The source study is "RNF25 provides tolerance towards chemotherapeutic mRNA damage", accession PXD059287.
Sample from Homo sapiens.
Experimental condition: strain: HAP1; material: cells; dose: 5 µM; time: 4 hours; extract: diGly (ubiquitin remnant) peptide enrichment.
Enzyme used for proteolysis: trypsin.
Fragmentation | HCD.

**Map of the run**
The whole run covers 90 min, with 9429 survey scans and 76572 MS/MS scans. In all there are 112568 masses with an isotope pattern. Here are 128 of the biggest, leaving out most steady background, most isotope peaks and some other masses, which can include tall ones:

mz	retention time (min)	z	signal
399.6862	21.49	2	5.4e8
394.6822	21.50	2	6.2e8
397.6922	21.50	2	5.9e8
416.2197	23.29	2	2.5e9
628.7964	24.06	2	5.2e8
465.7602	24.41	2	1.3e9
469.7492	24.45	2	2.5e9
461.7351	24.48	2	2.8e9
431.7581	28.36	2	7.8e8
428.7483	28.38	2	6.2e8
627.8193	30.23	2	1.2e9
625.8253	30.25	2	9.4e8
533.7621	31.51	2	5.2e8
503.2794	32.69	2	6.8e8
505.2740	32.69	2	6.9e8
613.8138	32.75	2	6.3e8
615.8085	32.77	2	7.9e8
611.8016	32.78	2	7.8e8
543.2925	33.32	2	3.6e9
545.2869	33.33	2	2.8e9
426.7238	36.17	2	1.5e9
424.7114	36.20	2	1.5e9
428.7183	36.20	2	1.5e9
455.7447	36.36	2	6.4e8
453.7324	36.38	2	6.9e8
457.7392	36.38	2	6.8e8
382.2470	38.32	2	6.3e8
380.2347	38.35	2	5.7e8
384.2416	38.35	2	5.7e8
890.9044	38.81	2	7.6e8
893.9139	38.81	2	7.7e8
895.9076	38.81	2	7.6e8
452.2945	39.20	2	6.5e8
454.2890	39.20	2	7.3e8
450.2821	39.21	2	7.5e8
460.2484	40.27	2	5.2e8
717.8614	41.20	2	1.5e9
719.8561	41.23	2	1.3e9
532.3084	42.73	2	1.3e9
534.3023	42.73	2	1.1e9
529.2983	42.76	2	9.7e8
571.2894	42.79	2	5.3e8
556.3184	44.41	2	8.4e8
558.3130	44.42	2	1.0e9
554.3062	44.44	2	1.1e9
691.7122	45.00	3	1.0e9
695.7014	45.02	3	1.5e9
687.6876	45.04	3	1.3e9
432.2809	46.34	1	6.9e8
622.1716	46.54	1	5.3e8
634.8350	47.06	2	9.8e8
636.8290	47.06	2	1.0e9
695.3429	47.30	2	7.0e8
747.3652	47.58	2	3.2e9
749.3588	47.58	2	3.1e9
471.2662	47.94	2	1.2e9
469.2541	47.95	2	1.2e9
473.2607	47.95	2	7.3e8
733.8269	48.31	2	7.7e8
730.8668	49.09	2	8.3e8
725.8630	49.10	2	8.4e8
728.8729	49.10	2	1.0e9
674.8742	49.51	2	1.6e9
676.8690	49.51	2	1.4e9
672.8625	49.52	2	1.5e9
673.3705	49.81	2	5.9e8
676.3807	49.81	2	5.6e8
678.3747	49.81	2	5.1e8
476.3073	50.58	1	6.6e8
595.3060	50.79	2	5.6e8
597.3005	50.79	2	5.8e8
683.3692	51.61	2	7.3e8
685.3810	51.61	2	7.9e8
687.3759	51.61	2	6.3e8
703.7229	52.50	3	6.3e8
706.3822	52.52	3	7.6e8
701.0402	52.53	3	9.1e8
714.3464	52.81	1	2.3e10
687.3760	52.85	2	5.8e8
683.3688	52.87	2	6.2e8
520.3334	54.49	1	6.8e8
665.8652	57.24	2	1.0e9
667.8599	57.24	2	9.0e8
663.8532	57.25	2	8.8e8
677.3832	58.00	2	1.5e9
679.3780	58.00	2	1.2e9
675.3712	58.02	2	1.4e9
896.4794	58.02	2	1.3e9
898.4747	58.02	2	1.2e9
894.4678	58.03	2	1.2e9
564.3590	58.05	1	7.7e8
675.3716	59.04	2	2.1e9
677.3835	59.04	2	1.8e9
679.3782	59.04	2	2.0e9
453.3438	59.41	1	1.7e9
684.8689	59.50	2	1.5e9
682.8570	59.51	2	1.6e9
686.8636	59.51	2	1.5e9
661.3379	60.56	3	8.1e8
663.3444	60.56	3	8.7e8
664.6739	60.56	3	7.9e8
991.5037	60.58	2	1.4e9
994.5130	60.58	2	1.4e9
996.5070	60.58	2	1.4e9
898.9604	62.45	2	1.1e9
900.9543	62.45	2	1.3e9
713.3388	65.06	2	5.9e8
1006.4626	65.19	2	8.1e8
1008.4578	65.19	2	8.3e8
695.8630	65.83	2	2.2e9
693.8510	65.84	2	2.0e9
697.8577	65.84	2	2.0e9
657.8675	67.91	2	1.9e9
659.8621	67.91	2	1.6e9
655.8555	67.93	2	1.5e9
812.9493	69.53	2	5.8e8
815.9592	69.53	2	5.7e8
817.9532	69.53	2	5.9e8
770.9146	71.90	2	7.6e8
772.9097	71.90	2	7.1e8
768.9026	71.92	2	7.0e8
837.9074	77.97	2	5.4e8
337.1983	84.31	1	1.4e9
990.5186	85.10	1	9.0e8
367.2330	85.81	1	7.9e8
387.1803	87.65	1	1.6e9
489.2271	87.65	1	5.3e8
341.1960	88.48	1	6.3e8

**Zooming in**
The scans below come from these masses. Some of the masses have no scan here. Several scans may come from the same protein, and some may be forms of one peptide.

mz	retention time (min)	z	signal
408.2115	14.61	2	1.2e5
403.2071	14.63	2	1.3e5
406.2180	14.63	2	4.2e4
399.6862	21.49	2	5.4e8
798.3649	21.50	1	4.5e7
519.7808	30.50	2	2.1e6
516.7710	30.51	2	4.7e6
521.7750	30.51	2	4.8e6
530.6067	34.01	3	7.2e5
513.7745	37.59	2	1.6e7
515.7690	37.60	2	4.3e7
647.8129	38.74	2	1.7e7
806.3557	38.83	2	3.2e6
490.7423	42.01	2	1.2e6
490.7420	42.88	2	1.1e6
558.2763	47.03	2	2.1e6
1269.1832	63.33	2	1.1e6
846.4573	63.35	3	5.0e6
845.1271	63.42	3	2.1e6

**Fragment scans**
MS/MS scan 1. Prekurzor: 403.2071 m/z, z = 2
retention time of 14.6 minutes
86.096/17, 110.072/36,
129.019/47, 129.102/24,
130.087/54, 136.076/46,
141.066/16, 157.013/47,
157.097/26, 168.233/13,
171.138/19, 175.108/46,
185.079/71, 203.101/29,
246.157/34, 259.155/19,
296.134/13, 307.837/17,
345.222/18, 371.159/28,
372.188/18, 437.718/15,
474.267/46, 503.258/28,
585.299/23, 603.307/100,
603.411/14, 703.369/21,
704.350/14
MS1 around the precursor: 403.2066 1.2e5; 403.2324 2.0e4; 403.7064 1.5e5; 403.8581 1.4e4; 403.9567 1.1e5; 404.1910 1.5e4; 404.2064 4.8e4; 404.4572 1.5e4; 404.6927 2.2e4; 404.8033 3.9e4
Assignments:
  246.157 y2
  345.222 y3
  474.267 y4
  603.307 y5
  704.350 y6
  203.101 b2
  585.299 y5-H2O
  175.108 a2
Assignment: TTEEVAR
Assignment confidence: high

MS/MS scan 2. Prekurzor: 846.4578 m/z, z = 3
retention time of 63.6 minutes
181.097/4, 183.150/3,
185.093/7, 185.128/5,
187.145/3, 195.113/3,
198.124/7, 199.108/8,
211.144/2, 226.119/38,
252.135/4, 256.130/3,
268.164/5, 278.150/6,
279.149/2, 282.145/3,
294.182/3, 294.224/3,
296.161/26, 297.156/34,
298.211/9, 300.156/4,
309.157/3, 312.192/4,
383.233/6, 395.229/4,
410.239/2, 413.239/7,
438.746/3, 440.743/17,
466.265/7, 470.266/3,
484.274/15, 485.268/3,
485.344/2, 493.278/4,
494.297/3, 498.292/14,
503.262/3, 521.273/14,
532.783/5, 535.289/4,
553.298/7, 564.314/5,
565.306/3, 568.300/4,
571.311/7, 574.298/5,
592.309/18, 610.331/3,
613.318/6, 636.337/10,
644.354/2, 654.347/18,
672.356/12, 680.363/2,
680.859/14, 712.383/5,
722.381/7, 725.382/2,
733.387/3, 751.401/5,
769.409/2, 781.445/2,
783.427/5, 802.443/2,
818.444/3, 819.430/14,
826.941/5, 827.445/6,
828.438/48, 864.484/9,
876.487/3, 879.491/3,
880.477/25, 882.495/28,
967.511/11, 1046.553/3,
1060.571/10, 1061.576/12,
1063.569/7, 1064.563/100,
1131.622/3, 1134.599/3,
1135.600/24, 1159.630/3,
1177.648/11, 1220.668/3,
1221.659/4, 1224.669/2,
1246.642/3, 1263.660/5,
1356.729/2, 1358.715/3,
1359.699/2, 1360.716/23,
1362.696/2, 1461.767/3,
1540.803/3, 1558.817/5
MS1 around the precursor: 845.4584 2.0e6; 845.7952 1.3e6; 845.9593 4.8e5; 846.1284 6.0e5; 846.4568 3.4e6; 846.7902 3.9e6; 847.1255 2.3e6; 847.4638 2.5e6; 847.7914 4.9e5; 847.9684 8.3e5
Assignments:
  185.128 y1
  298.211 y2
  498.292 y4
  613.318 y5
  712.383 y6
  783.427 y7
  880.477 y8
  440.743 y8²⁺
  967.511 y9
  1064.563 y10
  532.783 y10²⁺
  1135.600 y11
  568.300 y11²⁺
  1263.660 y12
  1360.716 y13
  680.859 y13²⁺
  1461.767 y14
  1558.817 y15
  828.438 y16²⁺
  199.108 b2
  300.156 b3
  413.239 b4
  484.274 b5
  571.311 b6
  672.356 b7
  769.409 b8
  882.495 b9
  1177.648 b12
  1046.553 y10-H2O
  1246.642 y12-NH3
  722.381 y14-H2O²⁺
  1540.803 y15-H2O
  819.430 y16-H2O²⁺
  181.097 b2-H2O
  282.145 b3-H2O
  395.229 b4-H2O
  466.265 b5-H2O
  553.298 b6-H2O
  654.347 b7-H2O
  751.401 b8-H2O
  864.484 b9-H2O
  1159.630 b12-H2O
  183.150 internal PI-CO
  185.093 internal PS
  195.113 internal PP
  198.124 internal PQ-CO
  211.144 internal PI
  226.119 internal PQ
  256.130 internal APS
  268.164 internal PAV
  278.150 internal PPT-H2O
  294.182 internal PTL-H2O
  296.161 internal PPT
  297.156 internal PQA
  312.192 internal PTL
  383.233 internal PTLA
  521.273 internal PPTPQ
  592.309 internal PPTPQA
Assignment: TPTLASTPIPPTPQAPSPAVDAEIR(+10.01)
Assignment confidence: high

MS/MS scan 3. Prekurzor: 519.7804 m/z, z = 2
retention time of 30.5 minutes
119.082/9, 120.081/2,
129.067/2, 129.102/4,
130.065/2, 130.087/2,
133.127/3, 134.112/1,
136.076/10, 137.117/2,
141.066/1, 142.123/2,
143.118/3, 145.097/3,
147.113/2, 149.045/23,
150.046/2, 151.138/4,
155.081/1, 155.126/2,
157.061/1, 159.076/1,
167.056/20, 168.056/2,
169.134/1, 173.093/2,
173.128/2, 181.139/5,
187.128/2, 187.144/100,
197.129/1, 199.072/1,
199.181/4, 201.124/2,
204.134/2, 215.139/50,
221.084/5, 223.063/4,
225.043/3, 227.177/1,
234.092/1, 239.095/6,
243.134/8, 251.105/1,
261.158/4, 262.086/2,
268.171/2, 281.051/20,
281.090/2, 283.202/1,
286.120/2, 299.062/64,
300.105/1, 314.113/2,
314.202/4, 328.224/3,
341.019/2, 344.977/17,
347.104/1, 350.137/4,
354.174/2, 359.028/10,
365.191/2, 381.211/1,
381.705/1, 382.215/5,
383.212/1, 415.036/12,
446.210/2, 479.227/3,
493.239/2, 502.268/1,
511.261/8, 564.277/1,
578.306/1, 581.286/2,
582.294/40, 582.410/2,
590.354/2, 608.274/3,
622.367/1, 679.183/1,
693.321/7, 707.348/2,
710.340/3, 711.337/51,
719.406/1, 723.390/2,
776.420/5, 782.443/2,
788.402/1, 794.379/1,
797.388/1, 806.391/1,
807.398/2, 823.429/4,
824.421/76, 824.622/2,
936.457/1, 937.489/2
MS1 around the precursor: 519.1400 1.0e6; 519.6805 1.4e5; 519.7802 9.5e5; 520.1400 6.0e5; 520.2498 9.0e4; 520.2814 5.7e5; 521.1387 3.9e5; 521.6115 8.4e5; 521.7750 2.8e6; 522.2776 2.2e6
Assignments:
  181.139 y1
  268.171 y2
  382.215 y3
  511.261 y4
  582.294 y5
  711.337 y6
  824.421 y7
  215.139 b2
  328.224 b3
  365.191 y3-NH3
  493.239 y4-H2O
  564.277 y5-H2O
  693.321 y6-H2O
  807.398 y7-NH3
  197.129 b2-H2O
  187.144 a2
  199.181 internal LL-CO
  227.177 internal LL
  243.134 internal LE
Assignment: TLLEAENSR(+6.02)
Assignment confidence: high

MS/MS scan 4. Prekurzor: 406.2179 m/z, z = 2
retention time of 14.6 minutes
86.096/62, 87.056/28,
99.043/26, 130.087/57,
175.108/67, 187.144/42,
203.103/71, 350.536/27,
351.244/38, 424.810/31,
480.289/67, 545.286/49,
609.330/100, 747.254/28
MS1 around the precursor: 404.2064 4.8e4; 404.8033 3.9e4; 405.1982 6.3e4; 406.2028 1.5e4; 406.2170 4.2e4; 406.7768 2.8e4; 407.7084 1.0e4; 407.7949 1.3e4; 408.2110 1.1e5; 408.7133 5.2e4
Relative to scan 1, this peptide measures about 6.02 Da heavier. Recurring here: scan 1's b2. Shifted by that mass: that scan's y3 to 351.244, y4 to 480.289, y5 to 609.330.
Assignments:
  351.244 y3
  480.289 y4
  609.330 y5
  203.103 b2
  175.108 a2
Assignment: TTEEVAR(+6.02)
Assignment confidence: high

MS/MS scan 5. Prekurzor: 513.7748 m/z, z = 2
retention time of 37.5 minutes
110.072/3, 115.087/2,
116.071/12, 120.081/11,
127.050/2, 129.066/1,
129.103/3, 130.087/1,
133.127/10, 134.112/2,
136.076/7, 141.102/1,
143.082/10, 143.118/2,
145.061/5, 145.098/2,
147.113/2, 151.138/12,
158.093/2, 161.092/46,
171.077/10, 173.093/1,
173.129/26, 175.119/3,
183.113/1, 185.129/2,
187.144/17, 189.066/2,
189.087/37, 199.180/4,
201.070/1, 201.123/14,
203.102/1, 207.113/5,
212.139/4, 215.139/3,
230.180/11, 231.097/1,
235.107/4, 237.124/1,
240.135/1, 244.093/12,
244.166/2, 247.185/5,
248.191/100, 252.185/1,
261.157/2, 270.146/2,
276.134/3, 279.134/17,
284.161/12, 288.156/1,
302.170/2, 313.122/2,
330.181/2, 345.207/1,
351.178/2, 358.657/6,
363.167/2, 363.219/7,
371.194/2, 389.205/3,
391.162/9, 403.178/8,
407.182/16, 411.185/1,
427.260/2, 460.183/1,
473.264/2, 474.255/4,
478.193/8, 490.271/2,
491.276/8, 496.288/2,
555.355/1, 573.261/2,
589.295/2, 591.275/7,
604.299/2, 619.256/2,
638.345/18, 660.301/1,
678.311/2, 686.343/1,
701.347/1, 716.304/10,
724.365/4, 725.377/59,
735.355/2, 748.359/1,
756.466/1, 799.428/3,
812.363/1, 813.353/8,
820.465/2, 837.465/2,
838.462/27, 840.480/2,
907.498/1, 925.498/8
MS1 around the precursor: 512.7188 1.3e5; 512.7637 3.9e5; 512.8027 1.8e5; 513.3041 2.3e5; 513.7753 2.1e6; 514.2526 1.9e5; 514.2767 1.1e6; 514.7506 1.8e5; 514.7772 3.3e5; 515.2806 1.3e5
Assignments:
  151.138 y1
  248.191 y2
  363.219 y3
  491.276 y4
  638.345 y5
  725.377 y6
  838.462 y7
  925.498 y8
  189.087 b2
  302.170 b3
  389.205 b4
  133.127 y1-H2O
  134.112 y1-NH3
  230.180 y2-H2O
  345.207 y3-H2O
  473.264 y4-H2O
  474.255 y4-NH3
  171.077 b2-H2O
  284.161 b3-H2O
  371.194 b4-H2O
  161.092 a2
  173.129 internal SL-CO
  183.113 internal SL-H2O
  201.123 internal SL
  207.113 internal SF-CO
  235.107 internal SF
  244.093 internal QD
  270.146 internal SLS-H2O
  276.134 internal FQ
  288.156 internal SLS
  363.167 internal SFQ
  391.162 internal FQD
  478.193 internal SFQD
  120.081 imm(F)
Assignment: TSLSFQDPK(+4.03)
Assignment confidence: high

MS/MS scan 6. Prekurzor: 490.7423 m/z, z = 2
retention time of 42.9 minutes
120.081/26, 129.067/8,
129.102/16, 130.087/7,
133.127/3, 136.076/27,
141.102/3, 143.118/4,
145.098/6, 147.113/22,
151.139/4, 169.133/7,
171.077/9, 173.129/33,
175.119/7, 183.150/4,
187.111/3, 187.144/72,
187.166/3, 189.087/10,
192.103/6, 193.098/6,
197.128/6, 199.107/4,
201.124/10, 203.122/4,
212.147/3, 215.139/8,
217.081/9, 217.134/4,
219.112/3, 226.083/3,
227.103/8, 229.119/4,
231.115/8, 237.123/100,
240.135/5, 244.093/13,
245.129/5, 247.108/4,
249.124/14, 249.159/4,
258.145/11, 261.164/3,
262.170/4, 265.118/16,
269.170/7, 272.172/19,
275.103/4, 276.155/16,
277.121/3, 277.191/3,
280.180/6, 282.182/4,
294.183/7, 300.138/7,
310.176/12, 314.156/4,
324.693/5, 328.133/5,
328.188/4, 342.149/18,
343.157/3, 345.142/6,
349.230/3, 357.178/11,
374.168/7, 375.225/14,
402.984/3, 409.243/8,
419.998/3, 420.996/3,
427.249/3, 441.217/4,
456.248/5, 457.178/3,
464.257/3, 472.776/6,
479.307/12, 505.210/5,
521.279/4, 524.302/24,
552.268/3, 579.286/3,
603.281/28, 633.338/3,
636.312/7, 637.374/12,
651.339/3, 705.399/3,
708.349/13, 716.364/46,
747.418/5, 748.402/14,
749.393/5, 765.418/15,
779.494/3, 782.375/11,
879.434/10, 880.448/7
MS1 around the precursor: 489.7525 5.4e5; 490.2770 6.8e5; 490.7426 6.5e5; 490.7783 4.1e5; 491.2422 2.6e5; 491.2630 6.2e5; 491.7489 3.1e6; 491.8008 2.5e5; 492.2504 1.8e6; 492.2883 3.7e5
Assignments:
  147.113 y1
  276.155 y2
  375.225 y3
  603.281 y4
  716.364 y5
  879.434 y6
  265.118 b2
  129.102 y1-H2O
  130.087 y1-NH3
  258.145 y2-H2O
  247.108 b2-H2O
  237.123 a2
  441.217 internal IC[+125.0477]V
  457.178 internal C[+125.0477]VE
  505.210 internal YIC[+125.0477]
  136.076 imm(Y)
Assignment: TYIC[+125.0477]VEK
Assignment confidence: fairly high

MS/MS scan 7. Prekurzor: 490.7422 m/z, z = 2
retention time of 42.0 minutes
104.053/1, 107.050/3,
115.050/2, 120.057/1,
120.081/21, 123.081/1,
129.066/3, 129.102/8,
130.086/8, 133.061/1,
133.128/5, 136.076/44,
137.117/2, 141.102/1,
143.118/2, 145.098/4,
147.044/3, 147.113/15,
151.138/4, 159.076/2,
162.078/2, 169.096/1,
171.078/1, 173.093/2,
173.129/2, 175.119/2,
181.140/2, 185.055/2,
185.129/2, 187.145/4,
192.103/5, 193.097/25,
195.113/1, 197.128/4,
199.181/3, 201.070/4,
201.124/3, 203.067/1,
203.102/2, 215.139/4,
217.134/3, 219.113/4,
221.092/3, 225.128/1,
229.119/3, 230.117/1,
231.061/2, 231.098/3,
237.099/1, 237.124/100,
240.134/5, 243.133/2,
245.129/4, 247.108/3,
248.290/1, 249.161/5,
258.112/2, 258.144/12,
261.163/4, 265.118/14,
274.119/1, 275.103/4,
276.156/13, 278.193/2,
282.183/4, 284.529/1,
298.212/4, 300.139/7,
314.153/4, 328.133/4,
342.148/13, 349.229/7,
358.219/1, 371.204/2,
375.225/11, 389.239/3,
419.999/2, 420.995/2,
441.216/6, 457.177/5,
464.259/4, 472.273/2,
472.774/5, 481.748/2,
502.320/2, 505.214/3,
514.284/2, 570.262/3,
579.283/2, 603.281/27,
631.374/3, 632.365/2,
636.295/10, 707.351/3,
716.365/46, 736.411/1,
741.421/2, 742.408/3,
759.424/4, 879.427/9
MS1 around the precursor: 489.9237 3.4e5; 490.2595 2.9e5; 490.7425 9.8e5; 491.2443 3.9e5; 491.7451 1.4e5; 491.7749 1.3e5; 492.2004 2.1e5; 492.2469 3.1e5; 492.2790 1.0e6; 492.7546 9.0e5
The same precursor as scan 6. The peaks in common include that scan's b2, y1, y2, y3, y4, y5 and y6.
Assignments:
  147.113 y1
  276.156 y2
  375.225 y3
  603.281 y4
  716.365 y5
  879.427 y6
  265.118 b2
  129.102 y1-H2O
  130.086 y1-NH3
  258.144 y2-H2O
  247.108 b2-H2O
  237.124 a2
  201.124 internal VE-CO
  229.119 internal VE
  300.139 internal C[+125.0477]V-CO
  314.153 internal IC[+125.0477]-CO
  328.133 internal C[+125.0477]V
  342.148 internal IC[+125.0477]
  441.216 internal IC[+125.0477]V
  457.177 internal C[+125.0477]VE
  505.214 internal YIC[+125.0477]
  570.262 internal IC[+125.0477]VE
  136.076 imm(Y)
Assignment: TYIC[+125.0477]VEK
Assignment confidence: fairly high

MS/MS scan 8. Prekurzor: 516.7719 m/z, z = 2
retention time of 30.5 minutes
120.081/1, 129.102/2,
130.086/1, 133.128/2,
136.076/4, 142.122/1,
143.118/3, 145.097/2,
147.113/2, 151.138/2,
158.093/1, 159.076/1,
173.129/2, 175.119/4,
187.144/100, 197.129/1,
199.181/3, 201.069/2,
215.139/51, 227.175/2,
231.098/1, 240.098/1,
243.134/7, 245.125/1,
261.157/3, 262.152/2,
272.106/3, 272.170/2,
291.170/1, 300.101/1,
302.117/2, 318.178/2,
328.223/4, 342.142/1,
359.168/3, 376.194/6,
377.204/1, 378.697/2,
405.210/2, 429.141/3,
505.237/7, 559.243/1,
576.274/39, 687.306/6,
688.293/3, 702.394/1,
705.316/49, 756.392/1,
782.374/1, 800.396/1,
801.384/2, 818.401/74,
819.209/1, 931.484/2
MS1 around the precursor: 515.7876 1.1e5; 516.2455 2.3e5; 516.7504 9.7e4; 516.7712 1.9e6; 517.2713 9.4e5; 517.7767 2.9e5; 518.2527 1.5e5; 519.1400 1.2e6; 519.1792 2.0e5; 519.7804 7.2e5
Compared with scan 3, the neutral mass is about 6.02 Da lighter. Recurring here: scan 3's b2 and b3. Shifted by that mass: that scan's y1 to 175.119, y2 to 262.152, y3 to 376.194, y4 to 505.237, y5 to 576.274.
Assignments:
  175.119 y1
  262.152 y2
  376.194 y3
  505.237 y4
  576.274 y5
  705.316 y6
  818.401 y7
  931.484 y8
  215.139 b2
  328.223 b3
  158.093 y1-NH3
  245.125 y2-NH3
  359.168 y3-NH3
  559.243 y5-NH3
  687.306 y6-H2O
  688.293 y6-NH3
  800.396 y7-H2O
  197.129 b2-H2O
  187.144 a2
  199.181 internal LL-CO
  227.175 internal LL
  243.134 internal LE
Assignment: TLLEAENSR
Assignment confidence: high

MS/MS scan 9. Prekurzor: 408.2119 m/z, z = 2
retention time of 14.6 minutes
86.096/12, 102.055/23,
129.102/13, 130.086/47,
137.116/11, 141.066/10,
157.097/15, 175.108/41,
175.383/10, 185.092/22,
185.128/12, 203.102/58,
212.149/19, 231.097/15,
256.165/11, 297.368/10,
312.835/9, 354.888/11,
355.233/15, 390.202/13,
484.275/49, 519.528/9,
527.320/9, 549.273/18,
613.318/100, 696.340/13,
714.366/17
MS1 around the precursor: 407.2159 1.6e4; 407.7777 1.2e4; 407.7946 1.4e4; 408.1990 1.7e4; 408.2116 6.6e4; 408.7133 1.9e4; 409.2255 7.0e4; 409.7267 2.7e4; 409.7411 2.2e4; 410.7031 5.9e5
Relative to scan 1, this peptide measures about 10.01 Da heavier. Recurring here: scan 1's b2. Shifted by that mass: scan 1's y2 to 256.165, y3 to 355.233, y4 to 484.275, y5 to 613.318, y6 to 714.366.
Assignments:
  185.128 y1
  256.165 y2
  355.233 y3
  484.275 y4
  613.318 y5
  714.366 y6
  203.102 b2
  185.092 b2-H2O
  175.108 a2
  231.097 internal TE
  102.055 imm(E)
Assignment: TTEEVAR(+10.01)
Assignment confidence: high

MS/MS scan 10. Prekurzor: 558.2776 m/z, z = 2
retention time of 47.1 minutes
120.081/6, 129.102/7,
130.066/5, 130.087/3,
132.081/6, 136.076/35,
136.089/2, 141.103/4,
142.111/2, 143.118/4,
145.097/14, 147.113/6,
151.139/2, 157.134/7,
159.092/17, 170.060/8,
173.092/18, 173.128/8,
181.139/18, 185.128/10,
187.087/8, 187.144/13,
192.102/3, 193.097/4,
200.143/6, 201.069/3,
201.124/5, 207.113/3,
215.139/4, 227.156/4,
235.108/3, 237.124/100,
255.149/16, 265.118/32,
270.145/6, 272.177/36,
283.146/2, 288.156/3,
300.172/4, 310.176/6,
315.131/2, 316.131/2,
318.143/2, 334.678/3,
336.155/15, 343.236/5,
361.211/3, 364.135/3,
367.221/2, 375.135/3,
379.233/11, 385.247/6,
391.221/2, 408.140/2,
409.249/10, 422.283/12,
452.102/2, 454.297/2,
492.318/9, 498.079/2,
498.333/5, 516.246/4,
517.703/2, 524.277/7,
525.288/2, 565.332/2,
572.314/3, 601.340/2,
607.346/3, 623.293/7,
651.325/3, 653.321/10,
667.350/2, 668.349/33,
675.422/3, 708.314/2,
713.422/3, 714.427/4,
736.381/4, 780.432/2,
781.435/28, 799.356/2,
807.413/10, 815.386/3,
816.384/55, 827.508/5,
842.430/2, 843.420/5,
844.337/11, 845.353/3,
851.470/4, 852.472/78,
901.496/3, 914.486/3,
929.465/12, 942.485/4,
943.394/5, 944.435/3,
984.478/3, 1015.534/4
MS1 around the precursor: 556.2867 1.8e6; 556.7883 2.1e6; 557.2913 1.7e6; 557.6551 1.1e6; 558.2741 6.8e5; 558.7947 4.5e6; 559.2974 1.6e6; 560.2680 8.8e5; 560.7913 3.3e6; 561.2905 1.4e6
Assignments:
  181.139 y1
  409.249 y3
  524.277 y4
  653.321 y5
  816.384 y6
  929.465 y7
  300.172 b2
  799.356 y6-NH3
  272.177 a2
  408.140 internal YED
  136.076 imm(Y)
  159.092 imm(W)
Assignment: WIYEDVER(+6.02)
Assignment confidence: high

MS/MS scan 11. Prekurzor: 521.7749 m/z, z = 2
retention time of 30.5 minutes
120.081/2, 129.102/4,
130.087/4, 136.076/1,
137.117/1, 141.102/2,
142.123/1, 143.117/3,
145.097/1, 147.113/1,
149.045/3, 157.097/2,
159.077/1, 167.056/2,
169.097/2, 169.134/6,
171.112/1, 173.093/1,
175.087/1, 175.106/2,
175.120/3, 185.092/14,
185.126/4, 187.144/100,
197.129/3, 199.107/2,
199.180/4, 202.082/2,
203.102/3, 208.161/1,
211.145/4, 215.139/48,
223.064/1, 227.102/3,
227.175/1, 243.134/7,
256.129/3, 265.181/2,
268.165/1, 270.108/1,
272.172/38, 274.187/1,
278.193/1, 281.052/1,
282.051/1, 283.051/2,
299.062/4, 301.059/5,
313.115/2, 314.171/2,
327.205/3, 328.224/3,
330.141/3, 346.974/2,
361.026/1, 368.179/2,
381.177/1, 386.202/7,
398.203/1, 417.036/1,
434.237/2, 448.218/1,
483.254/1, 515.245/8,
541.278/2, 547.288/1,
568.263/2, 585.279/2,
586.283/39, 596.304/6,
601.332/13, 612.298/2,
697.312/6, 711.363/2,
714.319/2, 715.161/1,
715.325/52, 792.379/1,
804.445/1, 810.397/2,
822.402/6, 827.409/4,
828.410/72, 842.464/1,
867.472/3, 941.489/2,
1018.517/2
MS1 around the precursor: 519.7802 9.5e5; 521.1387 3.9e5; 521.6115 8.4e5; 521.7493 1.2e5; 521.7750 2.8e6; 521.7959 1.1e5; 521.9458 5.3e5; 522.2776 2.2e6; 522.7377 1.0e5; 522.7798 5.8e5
Compared with scan 8, the neutral mass is about 10.01 Da heavier. Shared peaks include that scan's b2 and b3. Moved by the same mass: scan 8's y1 to 185.126, y3 to 386.202, y4 to 515.245, y5 to 586.283, y6 to 715.325.
Assignments:
  185.126 y1
  386.202 y3
  515.245 y4
  586.283 y5
  715.325 y6
  828.410 y7
  941.489 y8
  215.139 b2
  328.224 b3
  697.312 y6-H2O
  810.397 y7-H2O
  197.129 b2-H2O
  187.144 a2
  199.180 internal LL-CO
  202.082 internal NS
  227.175 internal LL
  243.134 internal LE
  314.171 internal LEA
Assignment: TLLEAENSR(+10.01)
Assignment confidence: high

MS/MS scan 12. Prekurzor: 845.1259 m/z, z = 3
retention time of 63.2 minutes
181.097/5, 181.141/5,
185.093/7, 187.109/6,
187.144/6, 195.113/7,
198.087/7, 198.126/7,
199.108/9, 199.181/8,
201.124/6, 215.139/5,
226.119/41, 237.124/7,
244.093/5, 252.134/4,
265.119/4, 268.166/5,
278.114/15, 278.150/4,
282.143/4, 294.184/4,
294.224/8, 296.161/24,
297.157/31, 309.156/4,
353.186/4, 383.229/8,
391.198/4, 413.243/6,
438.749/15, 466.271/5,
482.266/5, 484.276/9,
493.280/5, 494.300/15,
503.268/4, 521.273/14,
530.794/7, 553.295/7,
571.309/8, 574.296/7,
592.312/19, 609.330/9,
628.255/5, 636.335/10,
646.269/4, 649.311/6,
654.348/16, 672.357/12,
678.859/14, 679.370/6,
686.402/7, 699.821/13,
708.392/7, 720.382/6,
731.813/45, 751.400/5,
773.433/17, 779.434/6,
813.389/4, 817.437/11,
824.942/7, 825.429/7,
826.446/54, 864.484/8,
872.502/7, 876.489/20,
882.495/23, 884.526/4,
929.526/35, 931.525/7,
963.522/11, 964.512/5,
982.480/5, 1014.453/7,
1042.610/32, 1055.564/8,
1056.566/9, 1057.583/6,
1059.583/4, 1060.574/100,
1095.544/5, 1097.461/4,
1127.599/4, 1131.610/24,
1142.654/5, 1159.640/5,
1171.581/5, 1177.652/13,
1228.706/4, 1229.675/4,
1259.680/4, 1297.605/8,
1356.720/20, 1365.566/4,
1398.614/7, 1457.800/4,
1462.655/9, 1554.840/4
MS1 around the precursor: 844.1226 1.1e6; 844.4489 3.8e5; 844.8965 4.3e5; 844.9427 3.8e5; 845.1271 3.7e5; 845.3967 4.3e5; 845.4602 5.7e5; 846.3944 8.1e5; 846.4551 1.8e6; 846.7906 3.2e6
Against scan 2, the neutral mass is about 4.00 Da lighter. Recurring here: that scan's b2, b4, b5, b6, b7, b9 and b12. Moved by the same mass: that scan's y2 to 294.224, y4 to 494.300, y5 to 609.330, y6 to 708.392, y7 to 779.434.
Assignments:
  181.141 y1
  294.224 y2
  494.300 y4
  609.330 y5
  708.392 y6
  779.434 y7
  876.489 y8
  438.749 y8²⁺
  963.522 y9
  482.266 y9²⁺
  1060.574 y10
  530.794 y10²⁺
  1131.610 y11
  1259.680 y12
  1356.720 y13
  678.859 y13²⁺
  1554.840 y15
  826.446 y16²⁺
  931.525 y18²⁺
  199.108 b2
  413.243 b4
  484.276 b5
  571.309 b6
  672.357 b7
  882.495 b9
  1177.652 b12
  592.312 y5-NH3
  296.161 y5-H2O²⁺
  720.382 y14-H2O²⁺
  817.437 y16-H2O²⁺
  181.097 b2-H2O
  282.143 b3-H2O
  466.271 b5-H2O
  553.295 b6-H2O
  654.348 b7-H2O
  751.400 b8-H2O
  864.484 b9-H2O
  1159.640 b12-H2O
  185.093 internal PS
  187.144 internal TL-CO
  195.113 internal PP
  198.126 internal PQ-CO
  215.139 internal TL
  226.119 internal PQ
  268.166 internal PAV
  297.157 internal PQA
  383.229 internal PTLA
  521.273 internal PPTPQ
Assignment: TPTLASTPIPPTPQAPSPAVDAEIR(+6.02)
Assignment confidence: high

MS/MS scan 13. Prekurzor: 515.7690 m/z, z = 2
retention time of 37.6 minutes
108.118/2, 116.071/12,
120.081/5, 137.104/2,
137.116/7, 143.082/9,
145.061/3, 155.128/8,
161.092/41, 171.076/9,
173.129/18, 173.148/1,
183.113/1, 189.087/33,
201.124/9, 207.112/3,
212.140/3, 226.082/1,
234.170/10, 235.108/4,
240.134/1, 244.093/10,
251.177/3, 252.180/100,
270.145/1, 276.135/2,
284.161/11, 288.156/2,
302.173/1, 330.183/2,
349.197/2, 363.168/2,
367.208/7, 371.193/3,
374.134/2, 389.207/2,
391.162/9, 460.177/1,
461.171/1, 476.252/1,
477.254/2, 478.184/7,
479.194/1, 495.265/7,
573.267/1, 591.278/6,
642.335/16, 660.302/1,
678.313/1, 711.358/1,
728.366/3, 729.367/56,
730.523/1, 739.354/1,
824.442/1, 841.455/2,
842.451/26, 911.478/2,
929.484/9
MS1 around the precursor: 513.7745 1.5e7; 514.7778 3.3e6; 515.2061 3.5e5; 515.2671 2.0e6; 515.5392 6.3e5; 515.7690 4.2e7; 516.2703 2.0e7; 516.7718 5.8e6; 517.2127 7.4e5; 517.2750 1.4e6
Relative to scan 5, this peptide measures about 3.99 Da heavier. The peaks in common include scan 5's b2, b3 and b4. Moved by the same mass: scan 5's y1 to 155.128, y2 to 252.180, y3 to 367.208, y4 to 495.265, y5 to 642.335.
Assignments:
  155.128 y1
  252.180 y2
  367.208 y3
  495.265 y4
  642.335 y5
  729.367 y6
  842.451 y7
  929.484 y8
  189.087 b2
  302.173 b3
  389.207 b4
  137.116 y1-H2O
  234.170 y2-H2O
  349.197 y3-H2O
  477.254 y4-H2O
  711.358 y6-H2O
  824.442 y7-H2O
  911.478 y8-H2O
  171.076 b2-H2O
  284.161 b3-H2O
  371.193 b4-H2O
  161.092 a2
  173.129 internal SL-CO
  183.113 internal SL-H2O
  201.124 internal SL
  207.112 internal SF-CO
  235.108 internal SF
  244.093 internal QD
  270.145 internal SLS-H2O
  276.135 internal FQ
  288.156 internal SLS
  363.168 internal SFQ
  391.162 internal FQD
  476.252 internal LSFQ
  120.081 imm(F)
Assignment: TSLSFQDPK(+8.01)
Assignment confidence: high

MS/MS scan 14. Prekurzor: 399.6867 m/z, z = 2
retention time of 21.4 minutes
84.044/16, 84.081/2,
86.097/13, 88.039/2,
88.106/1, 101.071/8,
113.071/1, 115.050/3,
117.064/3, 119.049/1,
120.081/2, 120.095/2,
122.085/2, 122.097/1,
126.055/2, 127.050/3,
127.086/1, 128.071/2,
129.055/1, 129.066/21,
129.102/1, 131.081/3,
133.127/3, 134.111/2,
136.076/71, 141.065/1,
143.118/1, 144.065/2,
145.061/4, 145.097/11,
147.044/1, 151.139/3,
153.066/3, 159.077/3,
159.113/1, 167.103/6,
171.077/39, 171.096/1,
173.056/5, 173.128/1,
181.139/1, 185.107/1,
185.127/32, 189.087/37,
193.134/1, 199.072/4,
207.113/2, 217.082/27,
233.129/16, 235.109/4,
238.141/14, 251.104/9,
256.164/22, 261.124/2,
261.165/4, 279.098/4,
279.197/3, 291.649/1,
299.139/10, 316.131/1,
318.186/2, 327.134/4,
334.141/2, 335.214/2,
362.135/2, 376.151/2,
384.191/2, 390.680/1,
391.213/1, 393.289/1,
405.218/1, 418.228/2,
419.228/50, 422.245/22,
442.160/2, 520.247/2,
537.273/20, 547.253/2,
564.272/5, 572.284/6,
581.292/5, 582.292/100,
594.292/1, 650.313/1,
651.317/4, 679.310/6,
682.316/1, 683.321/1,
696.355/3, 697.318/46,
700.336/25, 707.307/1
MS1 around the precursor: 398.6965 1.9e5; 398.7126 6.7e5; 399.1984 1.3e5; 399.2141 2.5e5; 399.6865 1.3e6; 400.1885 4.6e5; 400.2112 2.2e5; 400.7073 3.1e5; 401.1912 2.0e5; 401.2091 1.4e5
Assignments:
  185.127 y1
  256.164 y2
  582.292 y5
  291.649 y5²⁺
  217.082 b2
  564.272 y5-H2O
  199.072 b2-H2O
  88.039 a1
  189.087 a2
  390.680 p-H2O²⁺
Assignment: DTPDNAR(+10.01)
Assignment confidence: fairly high

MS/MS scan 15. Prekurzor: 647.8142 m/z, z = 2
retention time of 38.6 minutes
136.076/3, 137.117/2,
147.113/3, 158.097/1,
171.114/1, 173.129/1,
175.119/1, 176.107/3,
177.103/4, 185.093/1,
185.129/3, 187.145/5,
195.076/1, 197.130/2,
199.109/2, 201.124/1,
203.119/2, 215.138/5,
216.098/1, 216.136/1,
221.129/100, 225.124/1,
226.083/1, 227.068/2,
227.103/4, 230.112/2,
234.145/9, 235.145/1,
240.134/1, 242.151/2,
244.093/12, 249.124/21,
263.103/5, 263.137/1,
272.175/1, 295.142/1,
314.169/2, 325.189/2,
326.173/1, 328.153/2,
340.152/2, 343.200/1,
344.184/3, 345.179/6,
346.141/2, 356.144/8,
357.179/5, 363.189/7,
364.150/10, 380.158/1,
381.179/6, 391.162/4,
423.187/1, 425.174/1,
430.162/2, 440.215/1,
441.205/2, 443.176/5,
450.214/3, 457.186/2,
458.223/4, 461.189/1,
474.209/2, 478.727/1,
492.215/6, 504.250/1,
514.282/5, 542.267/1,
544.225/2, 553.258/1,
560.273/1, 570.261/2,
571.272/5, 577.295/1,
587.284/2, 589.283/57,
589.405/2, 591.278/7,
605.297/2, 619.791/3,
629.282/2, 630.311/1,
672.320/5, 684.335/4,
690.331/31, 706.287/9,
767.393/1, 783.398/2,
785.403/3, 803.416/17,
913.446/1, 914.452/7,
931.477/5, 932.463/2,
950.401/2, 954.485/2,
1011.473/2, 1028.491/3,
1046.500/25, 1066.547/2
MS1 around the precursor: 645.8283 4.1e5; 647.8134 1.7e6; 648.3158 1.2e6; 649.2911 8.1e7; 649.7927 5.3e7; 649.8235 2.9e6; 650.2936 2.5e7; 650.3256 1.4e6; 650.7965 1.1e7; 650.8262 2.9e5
Assignments:
  147.113 y1
  234.145 y2
  363.189 y3
  589.283 y5
  295.142 y5²⁺
  690.331 y6
  803.416 y7
  931.477 y8
  1046.500 y9
  249.124 b2
  364.150 b3
  492.215 b4
  605.297 b5
  216.136 y2-H2O
  345.179 y3-H2O
  571.272 y5-H2O
  672.320 y6-H2O
  785.403 y7-H2O
  914.452 y8-NH3
  1028.491 y9-H2O
  346.141 b3-H2O
  587.284 b5-H2O
  221.129 a2
  577.295 a5
  171.114 internal TP-CO
  187.145 internal LT-CO
  197.130 internal LT-H2O
  199.109 internal TP
  215.138 internal LT
  216.098 internal DQ-CO
  227.103 internal PE
  242.151 internal QL
  244.093 internal DQ
  263.103 internal FD
  325.189 internal QLT-H2O
  328.153 internal TPE
  343.200 internal QLT
  356.144 internal PEE
  357.179 internal DQL
  391.162 internal FDQ
  443.176 internal PEES
  458.223 internal DQLT
  504.250 internal FDQL
Assignment: TFDQLTPEESK
Assignment confidence: high

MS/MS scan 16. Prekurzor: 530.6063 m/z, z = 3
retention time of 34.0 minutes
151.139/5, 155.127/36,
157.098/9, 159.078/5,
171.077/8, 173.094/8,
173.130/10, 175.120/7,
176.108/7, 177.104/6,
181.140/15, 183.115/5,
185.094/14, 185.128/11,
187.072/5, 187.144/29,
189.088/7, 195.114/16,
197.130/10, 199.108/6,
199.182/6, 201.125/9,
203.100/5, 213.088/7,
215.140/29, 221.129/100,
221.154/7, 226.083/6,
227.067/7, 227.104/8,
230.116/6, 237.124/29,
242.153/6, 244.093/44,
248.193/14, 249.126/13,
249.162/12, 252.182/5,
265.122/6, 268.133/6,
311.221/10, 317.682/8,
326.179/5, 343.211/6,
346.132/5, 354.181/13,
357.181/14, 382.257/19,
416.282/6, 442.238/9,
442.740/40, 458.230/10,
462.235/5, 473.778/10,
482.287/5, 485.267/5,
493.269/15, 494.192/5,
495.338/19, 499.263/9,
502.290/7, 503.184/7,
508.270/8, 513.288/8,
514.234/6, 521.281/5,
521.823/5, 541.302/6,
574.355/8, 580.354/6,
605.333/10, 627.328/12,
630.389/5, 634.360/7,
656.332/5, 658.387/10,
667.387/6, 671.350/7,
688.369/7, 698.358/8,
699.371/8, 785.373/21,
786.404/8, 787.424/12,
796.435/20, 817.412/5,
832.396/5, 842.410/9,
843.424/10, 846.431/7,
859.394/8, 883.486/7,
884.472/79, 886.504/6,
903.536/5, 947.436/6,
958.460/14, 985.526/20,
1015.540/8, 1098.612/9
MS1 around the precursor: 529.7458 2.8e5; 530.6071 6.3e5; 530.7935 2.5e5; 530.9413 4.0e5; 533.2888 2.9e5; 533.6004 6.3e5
Compared with scan 15, this peptide measures about 295.18 Da heavier. Recurring here: scan 15's b2. Moved by the same mass, divided by the ion's charge: scan 15's y3 to 658.387 (y5 here), y5 to 884.472 (y7 here), y5²⁺ to 442.740 (y7²⁺ here), y6 to 985.526 (y8 here), y7 to 1098.612 (y9 here).
Assignments:
  181.140 y1
  658.387 y5
  787.424 y6
  884.472 y7
  442.740 y7²⁺
  985.526 y8
  493.269 y8²⁺
  1098.612 y9
  671.350 y11²⁺
  249.126 b2
  541.302 y9-NH3²⁺
  605.333 y10-NH3²⁺
  785.373 b7-H2O
  221.129 a2
  357.181 internal DQL
  458.230 internal DQLT
Assignment: TFDQLTPEESK(+4.03)ER(+6.02)
Assignment confidence: high

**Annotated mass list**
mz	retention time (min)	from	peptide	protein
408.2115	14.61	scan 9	TTEEVAR(+10.01)	NES
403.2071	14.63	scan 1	TTEEVAR	NES
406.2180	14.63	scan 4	TTEEVAR(+6.02)	NES
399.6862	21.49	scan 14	DTPDNAR(+10.01)	NPHP3
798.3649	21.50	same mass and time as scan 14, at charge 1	DTPDNAR(+10.01)	NPHP3
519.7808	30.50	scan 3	TLLEAENSR(+6.02)	NES
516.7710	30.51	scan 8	TLLEAENSR	NES
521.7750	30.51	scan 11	TLLEAENSR(+10.01)	NES
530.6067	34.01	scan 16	TFDQLTPEESK(+4.03)ER(+6.02)	CALU
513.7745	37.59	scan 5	TSLSFQDPK(+4.03)	NES
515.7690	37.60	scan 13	TSLSFQDPK(+8.01)	NES
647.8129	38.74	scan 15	TFDQLTPEESK	CALU
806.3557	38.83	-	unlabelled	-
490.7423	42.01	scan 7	TYIC[+125.0477]VEK	NPHP3
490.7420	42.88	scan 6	TYIC[+125.0477]VEK	NPHP3
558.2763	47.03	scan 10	WIYEDVER(+6.02)	CALU
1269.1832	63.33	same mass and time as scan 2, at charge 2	TPTLASTPIPPTPQAPSPAVDAEIR(+10.01)	NES
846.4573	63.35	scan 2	TPTLASTPIPPTPQAPSPAVDAEIR(+10.01)	NES
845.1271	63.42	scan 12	TPTLASTPIPPTPQAPSPAVDAEIR(+6.02)	NES

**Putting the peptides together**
- Scans 1, 2, 3, 4, 5, 8, 9, 11, 12 and 13: 4 peptides of Nestin (NES, P48681). These scans cover residues 105-111, 304-312, 322-330 and 382-406 of its 1621 residues.
- Scans 6, 7 and 14: 2 peptides of Nephrocystin-3 (NPHP3, Q7Z494). These scans cover residues 440-446 and 1088-1094 of its 1330 residues.
- Scans 10, 15 and 16: 3 peptides of Calumenin (CALU, O43852). These scans cover residues 60-72 and 104-111 of its 315 residues.